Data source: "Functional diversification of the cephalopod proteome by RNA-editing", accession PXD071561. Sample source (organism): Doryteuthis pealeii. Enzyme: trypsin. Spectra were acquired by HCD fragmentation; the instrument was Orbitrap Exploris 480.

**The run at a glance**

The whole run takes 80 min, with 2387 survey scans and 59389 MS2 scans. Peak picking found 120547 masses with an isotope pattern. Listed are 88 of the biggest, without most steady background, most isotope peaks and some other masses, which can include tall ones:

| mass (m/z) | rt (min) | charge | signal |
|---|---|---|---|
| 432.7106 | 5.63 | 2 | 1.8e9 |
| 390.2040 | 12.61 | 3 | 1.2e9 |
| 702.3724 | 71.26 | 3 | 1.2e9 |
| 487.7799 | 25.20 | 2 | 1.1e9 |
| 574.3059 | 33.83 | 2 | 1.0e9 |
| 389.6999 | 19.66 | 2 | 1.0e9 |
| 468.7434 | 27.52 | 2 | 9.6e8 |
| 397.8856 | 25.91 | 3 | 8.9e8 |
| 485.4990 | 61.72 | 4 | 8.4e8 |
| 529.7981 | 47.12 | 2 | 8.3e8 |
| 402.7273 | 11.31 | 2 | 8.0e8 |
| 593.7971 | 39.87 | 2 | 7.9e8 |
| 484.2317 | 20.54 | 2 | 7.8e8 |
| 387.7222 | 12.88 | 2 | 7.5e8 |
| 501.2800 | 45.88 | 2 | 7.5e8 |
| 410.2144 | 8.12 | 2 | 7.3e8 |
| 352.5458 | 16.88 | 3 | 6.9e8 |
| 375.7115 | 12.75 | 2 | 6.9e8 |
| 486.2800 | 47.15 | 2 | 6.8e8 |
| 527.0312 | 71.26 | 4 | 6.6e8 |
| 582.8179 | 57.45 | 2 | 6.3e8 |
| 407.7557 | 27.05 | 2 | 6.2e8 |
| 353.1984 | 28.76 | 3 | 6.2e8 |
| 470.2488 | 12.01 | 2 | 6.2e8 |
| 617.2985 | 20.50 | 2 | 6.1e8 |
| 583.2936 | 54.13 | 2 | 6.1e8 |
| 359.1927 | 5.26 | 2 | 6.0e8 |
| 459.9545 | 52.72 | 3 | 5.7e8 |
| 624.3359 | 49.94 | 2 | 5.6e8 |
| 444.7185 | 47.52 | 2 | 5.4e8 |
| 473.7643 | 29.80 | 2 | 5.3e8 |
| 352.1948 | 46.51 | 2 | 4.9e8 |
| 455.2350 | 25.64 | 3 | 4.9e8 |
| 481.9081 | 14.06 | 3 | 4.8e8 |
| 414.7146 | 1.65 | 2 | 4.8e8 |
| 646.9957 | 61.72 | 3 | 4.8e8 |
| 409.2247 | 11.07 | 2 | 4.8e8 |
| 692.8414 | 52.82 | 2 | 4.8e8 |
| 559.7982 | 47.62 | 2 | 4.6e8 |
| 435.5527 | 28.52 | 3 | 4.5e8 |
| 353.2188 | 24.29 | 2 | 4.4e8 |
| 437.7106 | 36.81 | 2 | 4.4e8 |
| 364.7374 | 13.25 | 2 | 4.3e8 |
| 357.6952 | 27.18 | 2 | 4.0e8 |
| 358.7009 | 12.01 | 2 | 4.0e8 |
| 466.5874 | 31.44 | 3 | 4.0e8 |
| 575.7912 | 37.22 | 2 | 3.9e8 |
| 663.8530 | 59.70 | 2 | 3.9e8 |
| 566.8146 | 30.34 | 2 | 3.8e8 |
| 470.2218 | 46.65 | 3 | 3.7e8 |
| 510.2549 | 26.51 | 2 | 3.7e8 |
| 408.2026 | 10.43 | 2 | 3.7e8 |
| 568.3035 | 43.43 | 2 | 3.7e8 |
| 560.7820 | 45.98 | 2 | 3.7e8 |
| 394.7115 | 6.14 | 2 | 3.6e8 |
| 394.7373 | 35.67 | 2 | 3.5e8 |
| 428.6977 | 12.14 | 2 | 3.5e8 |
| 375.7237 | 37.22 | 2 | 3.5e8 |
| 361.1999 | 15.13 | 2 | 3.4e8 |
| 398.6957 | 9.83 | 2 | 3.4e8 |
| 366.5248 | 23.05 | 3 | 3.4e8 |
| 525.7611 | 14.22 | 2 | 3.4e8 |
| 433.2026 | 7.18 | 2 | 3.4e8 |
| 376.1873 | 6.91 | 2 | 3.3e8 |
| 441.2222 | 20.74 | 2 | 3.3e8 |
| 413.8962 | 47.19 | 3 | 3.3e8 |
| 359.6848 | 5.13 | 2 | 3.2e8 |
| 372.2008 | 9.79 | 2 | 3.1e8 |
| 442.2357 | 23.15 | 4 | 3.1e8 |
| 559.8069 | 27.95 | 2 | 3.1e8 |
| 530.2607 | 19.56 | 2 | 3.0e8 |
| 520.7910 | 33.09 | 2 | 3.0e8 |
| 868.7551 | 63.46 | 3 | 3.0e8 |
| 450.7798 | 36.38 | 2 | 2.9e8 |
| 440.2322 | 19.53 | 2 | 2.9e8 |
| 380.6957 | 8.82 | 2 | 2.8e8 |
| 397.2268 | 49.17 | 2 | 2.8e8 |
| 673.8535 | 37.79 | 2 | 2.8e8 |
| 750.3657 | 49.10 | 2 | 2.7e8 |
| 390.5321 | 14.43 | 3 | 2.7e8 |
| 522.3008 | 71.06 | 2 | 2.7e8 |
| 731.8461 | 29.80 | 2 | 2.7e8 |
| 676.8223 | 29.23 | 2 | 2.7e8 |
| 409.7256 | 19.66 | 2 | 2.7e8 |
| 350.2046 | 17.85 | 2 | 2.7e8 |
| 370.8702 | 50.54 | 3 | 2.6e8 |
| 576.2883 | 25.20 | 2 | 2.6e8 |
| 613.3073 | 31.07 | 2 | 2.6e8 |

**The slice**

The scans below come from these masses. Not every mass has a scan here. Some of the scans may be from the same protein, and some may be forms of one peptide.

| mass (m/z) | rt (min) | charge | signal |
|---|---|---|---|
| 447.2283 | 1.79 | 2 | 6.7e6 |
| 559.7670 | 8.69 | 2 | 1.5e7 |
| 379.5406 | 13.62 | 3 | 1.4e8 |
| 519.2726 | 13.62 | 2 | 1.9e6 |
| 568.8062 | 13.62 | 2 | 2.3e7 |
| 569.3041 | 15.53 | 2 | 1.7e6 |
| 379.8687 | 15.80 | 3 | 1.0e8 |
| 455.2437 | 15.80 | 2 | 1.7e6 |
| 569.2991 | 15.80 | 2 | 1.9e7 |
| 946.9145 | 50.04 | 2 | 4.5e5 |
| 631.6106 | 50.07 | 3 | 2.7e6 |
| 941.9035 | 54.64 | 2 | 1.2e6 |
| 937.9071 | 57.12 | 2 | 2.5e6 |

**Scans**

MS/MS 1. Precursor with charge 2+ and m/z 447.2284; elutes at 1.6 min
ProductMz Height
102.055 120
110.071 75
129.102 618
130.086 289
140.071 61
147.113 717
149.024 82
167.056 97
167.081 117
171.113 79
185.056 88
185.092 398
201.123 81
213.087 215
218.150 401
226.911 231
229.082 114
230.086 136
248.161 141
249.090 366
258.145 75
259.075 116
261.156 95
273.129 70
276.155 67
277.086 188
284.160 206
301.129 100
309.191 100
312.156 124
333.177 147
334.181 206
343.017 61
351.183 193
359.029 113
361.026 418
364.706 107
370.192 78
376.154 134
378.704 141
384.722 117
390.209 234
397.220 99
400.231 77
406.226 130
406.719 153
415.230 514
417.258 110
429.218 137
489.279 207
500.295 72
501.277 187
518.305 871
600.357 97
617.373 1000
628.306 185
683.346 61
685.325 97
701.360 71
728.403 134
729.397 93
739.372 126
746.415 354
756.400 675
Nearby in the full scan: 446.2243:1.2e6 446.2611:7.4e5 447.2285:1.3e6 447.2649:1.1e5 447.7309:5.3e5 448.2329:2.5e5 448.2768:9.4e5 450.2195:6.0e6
Peak identities:
* 147.113 = y1 +K
* 261.156 = y2 +N
* 417.258 = y3 +R
* 518.305 = y4 +T
* 617.373 = y5 +V
* 309.191 = y5^2+
* 746.415 = y6 +E
* 277.086 = b2 +M(+15.99)E
* 376.154 = b3 +V
* 129.102 = y1-18
* 130.086 = y1-17
* 400.231 = y3-17
* 500.295 = y4-18
* 501.277 = y4-17
* 728.403 = y6-18
* 364.706 = y6-18^2+
* 213.087 = b2-64
* 259.075 = b2-18
* 312.156 = b3-64
* 683.346 = b6-64
* 249.090 = a2
* 415.230 = precursor-64^2+
* 102.055 = Imm-E
Peptide matches:
1. M(+15.99)EVTRNK - firm, 99%

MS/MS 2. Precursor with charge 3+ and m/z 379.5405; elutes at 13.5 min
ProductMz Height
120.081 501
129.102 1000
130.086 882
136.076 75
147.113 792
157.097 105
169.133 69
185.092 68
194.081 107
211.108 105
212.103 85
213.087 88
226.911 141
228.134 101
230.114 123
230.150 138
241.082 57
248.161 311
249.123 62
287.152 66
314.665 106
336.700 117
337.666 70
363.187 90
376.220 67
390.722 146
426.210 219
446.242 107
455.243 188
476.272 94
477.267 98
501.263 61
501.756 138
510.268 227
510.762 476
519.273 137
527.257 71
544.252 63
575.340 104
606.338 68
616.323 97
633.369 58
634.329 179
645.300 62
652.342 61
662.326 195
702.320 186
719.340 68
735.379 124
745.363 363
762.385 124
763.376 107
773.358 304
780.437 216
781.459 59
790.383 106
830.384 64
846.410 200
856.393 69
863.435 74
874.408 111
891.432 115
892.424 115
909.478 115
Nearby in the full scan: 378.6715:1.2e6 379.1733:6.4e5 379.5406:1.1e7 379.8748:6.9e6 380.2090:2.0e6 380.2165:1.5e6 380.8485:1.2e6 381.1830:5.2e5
Peak identities:
* 147.113 = y1 +K
* 248.161 = y2 +T
* 376.220 = y4 +GA
* 477.267 = y5 +T
* 633.369 = y6 +R
* 780.437 = y7 +F
* 390.722 = y7^2+
* 909.478 = y8 +E
* 455.243 = y8^2+
* 519.273 = y9^2+ +Q
* 228.134 = b2 +VQ
* 129.102 = y1-18
* 130.086 = y1-17
* 230.150 = y2-18
* 446.242 = y8-18^2+
* 510.268 = y9-18^2+
* 510.762 = y9-17^2+
* 211.108 = b2-17
* 212.103 = int. TGA-18
* 230.114 = int. TGA
* 120.081 = Imm-F
Peptide matches:
1. VQEFRTGATK - firm, 99%

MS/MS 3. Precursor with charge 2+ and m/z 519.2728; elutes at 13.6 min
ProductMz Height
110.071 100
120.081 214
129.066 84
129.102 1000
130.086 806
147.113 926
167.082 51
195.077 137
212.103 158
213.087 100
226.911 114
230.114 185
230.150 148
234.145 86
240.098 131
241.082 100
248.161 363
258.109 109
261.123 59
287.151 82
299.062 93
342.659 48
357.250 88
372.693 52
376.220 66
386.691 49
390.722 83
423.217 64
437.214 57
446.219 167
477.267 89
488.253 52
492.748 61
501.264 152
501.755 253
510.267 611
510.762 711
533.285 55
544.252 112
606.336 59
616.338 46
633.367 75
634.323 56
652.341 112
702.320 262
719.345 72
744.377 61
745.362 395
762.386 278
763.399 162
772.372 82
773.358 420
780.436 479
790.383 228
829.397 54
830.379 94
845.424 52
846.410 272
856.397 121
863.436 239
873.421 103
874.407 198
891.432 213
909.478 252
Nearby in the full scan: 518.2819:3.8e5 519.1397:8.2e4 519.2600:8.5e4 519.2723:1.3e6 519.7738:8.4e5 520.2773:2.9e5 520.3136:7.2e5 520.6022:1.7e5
Against scan 2, this peptide measures about 99.07 Da lighter. The two peak together, so the shorter may have broken off the longer in the ion source. Shared peaks include scan 2's y1, y2, y4, y5, y6, y7, y7^2+ and y8.
Peak identities:
* 147.113 = y1 +K
* 248.161 = y2 +T
* 376.220 = y4 +GA
* 477.267 = y5 +T
* 633.367 = y6 +R
* 780.436 = y7 +F
* 390.722 = y7^2+
* 909.478 = y8 +E
* 258.109 = b2 +QE
* 719.345 = b6
* 790.383 = b7 +A
* 891.432 = b8 +T
* 446.219 = b8^2+
* 129.102 = y1-18
* 130.086 = y1-17
* 230.150 = y2-18
* 616.338 = y6-17
* 240.098 = b2-18
* 241.082 = b2-17
* 544.252 = b4-17
* 702.320 = b6-17
* 772.372 = b7-18
* 773.358 = b7-17
* 386.691 = b7-18^2+
* 873.421 = b8-18
* 874.407 = b8-17
* 437.214 = b8-18^2+
* 230.114 = a2
* 762.386 = a7
* 863.436 = a8
* 510.267 = precursor-18^2+
* 510.762 = precursor-17^2+
* 129.066 = int. GA
* 120.081 = Imm-F
Peptide matches:
1. QEFRTGATK - firm, 99%

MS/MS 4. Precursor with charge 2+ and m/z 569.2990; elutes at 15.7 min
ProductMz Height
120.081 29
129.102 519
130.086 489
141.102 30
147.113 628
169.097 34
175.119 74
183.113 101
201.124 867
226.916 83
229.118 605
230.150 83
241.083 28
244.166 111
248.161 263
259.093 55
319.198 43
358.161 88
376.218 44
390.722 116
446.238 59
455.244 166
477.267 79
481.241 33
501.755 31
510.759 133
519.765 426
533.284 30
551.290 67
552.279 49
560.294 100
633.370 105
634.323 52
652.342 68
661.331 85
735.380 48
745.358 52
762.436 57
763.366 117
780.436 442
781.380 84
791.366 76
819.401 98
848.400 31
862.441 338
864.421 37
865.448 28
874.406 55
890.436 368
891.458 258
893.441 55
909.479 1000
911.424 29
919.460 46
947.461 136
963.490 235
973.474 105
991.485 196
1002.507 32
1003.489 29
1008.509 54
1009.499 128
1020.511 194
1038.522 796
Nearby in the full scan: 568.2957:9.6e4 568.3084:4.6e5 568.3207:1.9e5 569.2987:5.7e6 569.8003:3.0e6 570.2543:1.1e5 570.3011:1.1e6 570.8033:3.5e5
Against scan 2, the neutral mass is about 0.98 Da heavier. Recurring here: scan 2's y2, y4, y5, y6, y7, y7^2+, y8 and y8^2+. Moved by the same mass, divided by the ion's charge: scan 2's b2 to 229.118, y9^2+ to 519.765.
Peak identities:
* 147.113 = y1 +K
* 248.161 = y2 +T
* 319.198 = y3 +A
* 376.218 = y4 +G
* 477.267 = y5 +T
* 633.370 = y6 +R
* 780.436 = y7 +F
* 390.722 = y7^2+
* 909.479 = y8 +E
* 455.244 = y8^2+
* 1038.522 = y9 +Q(+0.98)
* 519.765 = y9^2+
* 229.118 = b2 +VQ(+0.98)
* 358.161 = b3 +E
* 661.331 = b5 +FR
* 819.401 = b7 +TG
* 890.436 = b8 +A
* 991.485 = b9 +T
* 129.102 = y1-18
* 130.086 = y1-17
* 230.150 = y2-18
* 446.238 = y8-18^2+
* 1020.511 = y9-18
* 510.759 = y9-18^2+
* 745.358 = b6-17
* 973.474 = b9-18
* 201.124 = a2
* 862.441 = a8
* 963.490 = a9
* 560.294 = precursor-18^2+
* 241.083 = int. Q(+0.98)E-18
* 259.093 = int. Q(+0.98)E
* 120.081 = Imm-F
Peptide matches:
1. VQ(+0.98)EFRTGATK - firm, 99%

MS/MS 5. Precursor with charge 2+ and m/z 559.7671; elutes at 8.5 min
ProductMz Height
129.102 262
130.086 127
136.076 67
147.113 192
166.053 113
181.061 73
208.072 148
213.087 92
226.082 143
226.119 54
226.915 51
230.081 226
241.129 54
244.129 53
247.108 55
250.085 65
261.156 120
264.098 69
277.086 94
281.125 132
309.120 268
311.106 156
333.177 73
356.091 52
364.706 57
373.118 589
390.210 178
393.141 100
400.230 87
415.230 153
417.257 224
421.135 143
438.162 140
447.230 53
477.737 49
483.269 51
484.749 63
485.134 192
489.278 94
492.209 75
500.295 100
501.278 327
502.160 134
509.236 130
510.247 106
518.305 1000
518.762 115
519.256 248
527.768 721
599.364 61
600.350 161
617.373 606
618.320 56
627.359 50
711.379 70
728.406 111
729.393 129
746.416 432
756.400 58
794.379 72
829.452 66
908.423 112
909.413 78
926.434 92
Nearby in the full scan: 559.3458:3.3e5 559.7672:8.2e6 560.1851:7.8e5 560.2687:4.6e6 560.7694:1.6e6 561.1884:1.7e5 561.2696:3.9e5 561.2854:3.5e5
Relative to scan 1, this peptide measures about 225.08 Da heavier. The peaks in common include that scan's y1, y2, y3, y4, y5 and y6. Shifted by that mass: scan 1's b2 to 502.160 (b4 here).
Peak identities:
* 147.113 = y1 +K
* 261.156 = y2 +N
* 417.257 = y3 +R
* 518.305 = y4 +T
* 617.373 = y5 +V
* 746.416 = y6 +E
* 447.230 = y7^2+ +M(+15.99)
* 226.082 = b2 +(-17.03)-QN
* 373.118 = b3 +M(+15.99)
* 502.160 = b4 +E
* 129.102 = y1-18
* 130.086 = y1-17
* 244.129 = y2-17
* 400.230 = y3-17
* 500.295 = y4-18
* 501.278 = y4-17
* 599.364 = y5-18
* 600.350 = y5-17
* 728.406 = y6-18
* 729.393 = y6-17
* 364.706 = y6-18^2+
* 829.452 = y7-64
* 415.230 = y7-64^2+
* 208.072 = b2-18
* 309.120 = b3-64
* 356.091 = b3-17
* 438.162 = b4-64
* 485.134 = b4-17
* 794.379 = b7-64
* 908.423 = b8-64
* 527.768 = precursor-64^2+
* 277.086 = int. M(+15.99)E
Peptide matches:
1. (-17.03)-QNM(+15.99)EVTRNK - firm, 99%

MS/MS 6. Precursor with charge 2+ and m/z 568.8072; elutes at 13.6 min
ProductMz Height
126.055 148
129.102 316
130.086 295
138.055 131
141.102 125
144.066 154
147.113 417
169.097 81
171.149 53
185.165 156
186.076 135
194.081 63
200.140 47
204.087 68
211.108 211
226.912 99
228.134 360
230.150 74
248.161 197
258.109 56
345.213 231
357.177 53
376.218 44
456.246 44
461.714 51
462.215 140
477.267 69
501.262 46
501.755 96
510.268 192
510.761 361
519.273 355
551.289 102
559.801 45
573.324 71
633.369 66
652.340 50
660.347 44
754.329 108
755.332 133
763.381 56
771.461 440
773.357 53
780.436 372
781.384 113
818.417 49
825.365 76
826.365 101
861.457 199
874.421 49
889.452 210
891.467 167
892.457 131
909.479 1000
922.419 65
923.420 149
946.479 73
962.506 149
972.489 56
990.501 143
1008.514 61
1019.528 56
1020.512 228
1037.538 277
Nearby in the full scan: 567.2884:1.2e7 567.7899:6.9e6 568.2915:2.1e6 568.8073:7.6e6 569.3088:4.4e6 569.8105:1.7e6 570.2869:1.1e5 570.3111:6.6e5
Same neutral mass as scan 2, at another charge and at about the same time. The peaks in common include that scan's y1, y2, y4, y5, y6, y7, y8 and y9^2+.
Peak identities:
* 147.113 = y1 +K
* 248.161 = y2 +T
* 376.218 = y4 +GA
* 477.267 = y5 +T
* 633.369 = y6 +R
* 780.436 = y7 +F
* 909.479 = y8 +E
* 1037.538 = y9 +Q
* 519.273 = y9^2+
* 228.134 = b2 +VQ
* 357.177 = b3 +E
* 660.347 = b5 +FR
* 818.417 = b7 +TG
* 889.452 = b8 +A
* 990.501 = b9 +T
* 129.102 = y1-18
* 130.086 = y1-17
* 230.150 = y2-18
* 891.467 = y8-18
* 892.457 = y8-17
* 1019.528 = y9-18
* 1020.512 = y9-17
* 510.268 = y9-18^2+
* 510.761 = y9-17^2+
* 211.108 = b2-17
* 972.489 = b9-18
* 200.140 = a2
* 861.457 = a8
* 962.506 = a9
* 559.801 = precursor-18^2+
* 258.109 = int. QE
Peptide matches:
1. VQEFRTGATK - firm, 99%

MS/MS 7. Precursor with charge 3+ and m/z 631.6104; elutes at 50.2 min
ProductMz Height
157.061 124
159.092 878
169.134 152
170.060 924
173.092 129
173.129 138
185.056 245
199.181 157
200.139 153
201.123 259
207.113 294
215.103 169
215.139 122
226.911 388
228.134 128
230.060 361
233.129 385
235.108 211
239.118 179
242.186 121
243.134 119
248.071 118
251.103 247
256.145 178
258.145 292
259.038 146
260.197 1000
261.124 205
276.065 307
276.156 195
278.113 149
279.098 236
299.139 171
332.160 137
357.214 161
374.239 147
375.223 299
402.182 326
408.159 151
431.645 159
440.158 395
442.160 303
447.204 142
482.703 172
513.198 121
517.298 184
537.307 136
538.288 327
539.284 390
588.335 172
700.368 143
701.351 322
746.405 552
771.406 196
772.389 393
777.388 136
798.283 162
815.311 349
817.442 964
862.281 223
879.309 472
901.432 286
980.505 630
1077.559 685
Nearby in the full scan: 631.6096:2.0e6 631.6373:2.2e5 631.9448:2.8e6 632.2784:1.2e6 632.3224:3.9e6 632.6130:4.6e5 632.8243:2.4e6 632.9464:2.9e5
Peak identities:
* 260.197 = y2 +LK
* 375.223 = y3 +N(+0.98)
* 538.288 = y4 +Y
* 701.351 = y5 +Y
* 772.389 = y6 +A
* 901.432 = y7 +E
* 276.065 = b2 +C(+57.02)D
* 879.309 = b7
* 440.158 = b7^2+
* 242.186 = y2-18
* 357.214 = y3-18
* 815.311 = b7-64
* 862.281 = b7-17
* 431.645 = b7-17^2+
* 248.071 = a2
* 442.160 = int. YYN(+0.98)
* 513.198 = int. AYYN(+0.98)
Peptide matches:
1. C(+57.02)DQM(+15.99)RGDIEAYYN(+0.98)LK - good, 90%

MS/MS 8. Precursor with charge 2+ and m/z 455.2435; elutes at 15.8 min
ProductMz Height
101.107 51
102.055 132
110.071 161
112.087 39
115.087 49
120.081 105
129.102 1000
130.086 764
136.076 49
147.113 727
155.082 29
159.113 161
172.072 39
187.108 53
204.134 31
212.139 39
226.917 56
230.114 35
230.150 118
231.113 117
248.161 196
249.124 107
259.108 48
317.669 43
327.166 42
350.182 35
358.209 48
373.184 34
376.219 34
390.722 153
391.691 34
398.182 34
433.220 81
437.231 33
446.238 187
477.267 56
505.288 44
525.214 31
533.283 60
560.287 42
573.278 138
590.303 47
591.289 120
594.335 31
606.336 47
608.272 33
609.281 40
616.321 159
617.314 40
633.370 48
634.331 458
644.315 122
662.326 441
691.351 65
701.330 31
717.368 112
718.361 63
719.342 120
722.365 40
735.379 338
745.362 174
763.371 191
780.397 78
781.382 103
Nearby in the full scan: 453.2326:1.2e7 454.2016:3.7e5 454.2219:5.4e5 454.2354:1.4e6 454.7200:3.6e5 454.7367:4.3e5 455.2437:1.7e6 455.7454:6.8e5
Compared with scan 3, this peptide measures about 128.06 Da lighter. Recurring here: scan 3's y1, y2, y4, y5, y6 and y7^2+. Shifted by that mass: scan 3's b6 to 591.289 (b5 here), b7 to 662.326 (b6 here), b8 to 763.371 (b7 here).
Peak identities:
* 147.113 = y1 +K
* 248.161 = y2 +T
* 376.219 = y4 +GA
* 477.267 = y5 +T
* 633.370 = y6 +R
* 390.722 = y7^2+ +F
* 433.220 = b3 +EFR
* 591.289 = b5 +TG
* 662.326 = b6 +A
* 763.371 = b7 +T
* 129.102 = y1-18
* 130.086 = y1-17
* 230.150 = y2-18
* 358.209 = y4-18
* 259.108 = b2-18
* 573.278 = b5-18
* 644.315 = b6-18
* 745.362 = b7-18
* 373.184 = b7-18^2+
* 102.055 = a1
* 249.124 = a2
* 634.331 = a6
* 735.379 = a7
* 446.238 = precursor-18^2+
* 230.114 = int. TGA
* 101.107 = Imm-K
* 112.087 = Imm-R-17
* 120.081 = Imm-F
Peptide matches:
1. EFRTGATK - firm, 99%

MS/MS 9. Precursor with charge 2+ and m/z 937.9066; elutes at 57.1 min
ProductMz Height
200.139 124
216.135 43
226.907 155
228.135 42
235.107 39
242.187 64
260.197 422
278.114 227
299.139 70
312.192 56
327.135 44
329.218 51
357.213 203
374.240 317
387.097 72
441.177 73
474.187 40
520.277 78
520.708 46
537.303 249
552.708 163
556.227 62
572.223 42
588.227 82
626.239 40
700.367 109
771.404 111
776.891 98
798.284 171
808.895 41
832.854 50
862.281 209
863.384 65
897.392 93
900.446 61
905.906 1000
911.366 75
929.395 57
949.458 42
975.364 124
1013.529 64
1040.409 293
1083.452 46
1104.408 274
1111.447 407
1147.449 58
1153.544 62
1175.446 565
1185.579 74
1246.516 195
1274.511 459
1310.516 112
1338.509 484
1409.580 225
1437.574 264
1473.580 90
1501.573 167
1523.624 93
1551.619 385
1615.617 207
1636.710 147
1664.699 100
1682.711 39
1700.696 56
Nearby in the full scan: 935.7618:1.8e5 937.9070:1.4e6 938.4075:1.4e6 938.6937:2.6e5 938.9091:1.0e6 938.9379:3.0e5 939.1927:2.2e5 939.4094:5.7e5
Peak identities:
* 260.197 = y2 +LK
* 374.240 = y3 +N
* 537.303 = y4 +Y
* 700.367 = y5 +Y
* 771.404 = y6 +A
* 900.446 = y7 +E
* 1013.529 = y8 +I
* 1185.579 = y10 +GD
* 387.097 = b3 +C(+57.02)DQ(-17.03)
* 862.281 = b7
* 975.364 = b8 +I
* 1104.408 = b9 +E
* 552.708 = b9^2+
* 1175.446 = b10 +A
* 588.227 = b10^2+
* 1338.509 = b11 +Y
* 1501.573 = b12 +Y
* 1615.617 = b13 +N
* 242.187 = y2-18
* 357.213 = y3-17
* 520.277 = y4-17
* 626.239 = b5-64
* 798.284 = b7-64
* 911.366 = b8-64
* 1040.409 = b9-64
* 1111.447 = b10-64
* 1274.511 = b11-64
* 1437.574 = b12-64
* 1551.619 = b13-64
* 1664.699 = b14-64
* 1147.449 = a10
* 1310.516 = a11
* 1473.580 = a12
* 905.906 = precursor-64^2+
* 929.395 = precursor-17^2+
* 200.139 = int. NL-28
* 228.135 = int. NL
* 235.107 = int. AY
* 278.114 = int. YN
* 299.139 = int. YY-28
* 327.135 = int. YY
* 441.177 = int. YYN
Peptide matches:
1. C(+57.02)DQ(-17.03)M(+15.99)RGDIEAYYNLK - tentative, 60%

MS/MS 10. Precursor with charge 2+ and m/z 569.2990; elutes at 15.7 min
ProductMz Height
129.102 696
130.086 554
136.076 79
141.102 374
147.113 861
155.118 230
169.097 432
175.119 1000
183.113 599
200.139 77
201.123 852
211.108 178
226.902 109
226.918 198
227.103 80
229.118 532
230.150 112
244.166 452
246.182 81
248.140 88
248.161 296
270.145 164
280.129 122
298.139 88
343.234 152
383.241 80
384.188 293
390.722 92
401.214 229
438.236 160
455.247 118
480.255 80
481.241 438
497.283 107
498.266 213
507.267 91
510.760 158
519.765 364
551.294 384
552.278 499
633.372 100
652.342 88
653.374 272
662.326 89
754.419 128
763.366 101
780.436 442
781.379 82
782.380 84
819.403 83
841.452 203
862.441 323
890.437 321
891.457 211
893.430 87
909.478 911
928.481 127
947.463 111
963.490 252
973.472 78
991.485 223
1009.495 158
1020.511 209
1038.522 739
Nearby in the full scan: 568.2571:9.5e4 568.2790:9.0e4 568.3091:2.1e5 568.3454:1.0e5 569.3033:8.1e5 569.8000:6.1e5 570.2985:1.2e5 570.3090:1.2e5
The same precursor as scan 4 and at about the same time. Recurring here: scan 4's y2, y6, y7, y7^2+, y8, y8^2+, y9 and y9^2+.
Peak identities:
* 147.113 = y1 +K
* 248.161 = y2 +T
* 633.372 = y6
* 780.436 = y7 +F
* 390.722 = y7^2+
* 909.478 = y8 +E
* 455.247 = y8^2+
* 1038.522 = y9 +Q(+0.98)
* 519.765 = y9^2+
* 229.118 = b2 +VQ(+0.98)
* 819.403 = b7
* 890.437 = b8 +A
* 991.485 = b9 +T
* 129.102 = y1-18
* 130.086 = y1-17
* 230.150 = y2-18
* 1020.511 = y9-18
* 510.760 = y9-18^2+
* 211.108 = b2-18
* 973.472 = b9-18
* 201.123 = a2
* 862.441 = a8
* 963.490 = a9
Peptide matches:
1. VQ(+0.98)EFRTGATK - firm, 99%

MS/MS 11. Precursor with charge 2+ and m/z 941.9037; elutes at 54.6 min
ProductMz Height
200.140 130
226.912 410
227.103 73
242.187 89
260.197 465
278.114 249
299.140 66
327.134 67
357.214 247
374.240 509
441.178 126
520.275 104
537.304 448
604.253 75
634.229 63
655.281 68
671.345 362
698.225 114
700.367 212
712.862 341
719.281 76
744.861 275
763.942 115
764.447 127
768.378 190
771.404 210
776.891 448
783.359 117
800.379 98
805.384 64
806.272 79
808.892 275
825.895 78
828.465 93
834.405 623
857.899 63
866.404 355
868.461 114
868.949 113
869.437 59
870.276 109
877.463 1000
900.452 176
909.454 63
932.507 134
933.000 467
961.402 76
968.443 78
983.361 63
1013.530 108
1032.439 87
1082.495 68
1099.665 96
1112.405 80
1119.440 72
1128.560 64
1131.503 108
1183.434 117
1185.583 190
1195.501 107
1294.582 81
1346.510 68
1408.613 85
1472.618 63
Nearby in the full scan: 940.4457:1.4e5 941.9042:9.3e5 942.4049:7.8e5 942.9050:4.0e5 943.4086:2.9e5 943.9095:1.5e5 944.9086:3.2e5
Peak identities:
* 260.197 = y2 +LK
* 374.240 = y3 +N
* 537.304 = y4 +Y
* 700.367 = y5 +Y
* 771.404 = y6 +A
* 900.452 = y7 +E
* 1013.530 = y8 +I
* 1128.560 = y9 +D
* 1185.583 = y10 +G
* 671.345 = y11^2+ +R
* 744.861 = y12^2+ +M(+15.99)
* 808.892 = y13^2+ +Q
* 866.404 = y14^2+ +D
* 698.225 = b5
* 870.276 = b7 +GD
* 983.361 = b8 +I
* 1112.405 = b9 +E
* 1183.434 = b10 +A
* 1346.510 = b11 +Y
* 242.187 = y2-18
* 357.214 = y3-17
* 520.275 = y4-17
* 712.862 = y12-64^2+
* 776.891 = y13-64^2+
* 800.379 = y13-17^2+
* 834.405 = y14-64^2+
* 857.899 = y14-17^2+
* 634.229 = b5-64
* 806.272 = b7-64
* 1119.440 = b10-64
* 278.114 = int. YN
* 299.140 = int. YY-28
* 327.134 = int. YY
* 441.178 = int. YYN
Peptide matches:
1. C(+47.98)DQM(+15.99)RGDIEAYYNLK - good, 90%

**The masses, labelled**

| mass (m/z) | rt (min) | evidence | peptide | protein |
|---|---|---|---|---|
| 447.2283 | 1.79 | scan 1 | M(+15.99)EVTRNK | 70 kDa neurofilament protein (Q01241) |
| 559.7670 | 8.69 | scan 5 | (-17.03)-QNM(+15.99)EVTRNK | 70 kDa neurofilament protein (Q01241) |
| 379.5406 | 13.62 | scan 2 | VQEFRTGATK | 70 kDa neurofilament protein (Q01241) |
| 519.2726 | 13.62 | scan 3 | QEFRTGATK | 70 kDa neurofilament protein (Q01241) |
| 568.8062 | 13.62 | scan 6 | VQEFRTGATK | 70 kDa neurofilament protein (Q01241) |
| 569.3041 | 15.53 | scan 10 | VQ(+0.98)EFRTGATK | 70 kDa neurofilament protein (Q01241) |
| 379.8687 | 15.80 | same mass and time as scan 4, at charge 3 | VQ(+0.98)EFRTGATK | 70 kDa neurofilament protein (Q01241) |
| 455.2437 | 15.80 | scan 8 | EFRTGATK | 70 kDa neurofilament protein (Q01241) |
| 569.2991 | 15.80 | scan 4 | VQ(+0.98)EFRTGATK | 70 kDa neurofilament protein (Q01241) |
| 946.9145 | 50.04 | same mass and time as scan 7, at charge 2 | C(+57.02)DQM(+15.99)RGDIEAYYN(+0.98)LK | 70 kDa neurofilament protein (Q01241) |
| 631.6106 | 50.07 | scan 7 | C(+57.02)DQM(+15.99)RGDIEAYYN(+0.98)LK | 70 kDa neurofilament protein (Q01241) |
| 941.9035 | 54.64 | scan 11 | C(+47.98)DQM(+15.99)RGDIEAYYNLK | 70 kDa neurofilament protein (Q01241) |
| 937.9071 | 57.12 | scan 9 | C(+57.02)DQ(-17.03)M(+15.99)RGDIEAYYNLK (uncertain) | 70 kDa neurofilament protein (Q01241), if the peptide is right |

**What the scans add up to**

- Scans 1, 2, 3, 4, 5, 6, 7, 8, 10 and 11: 6 peptides of 70 kDa neurofilament protein (Q01241, Doryteuthis pealeii). These scans cover residues 318-351 of its 615 residues. Scan 9 may belong here too.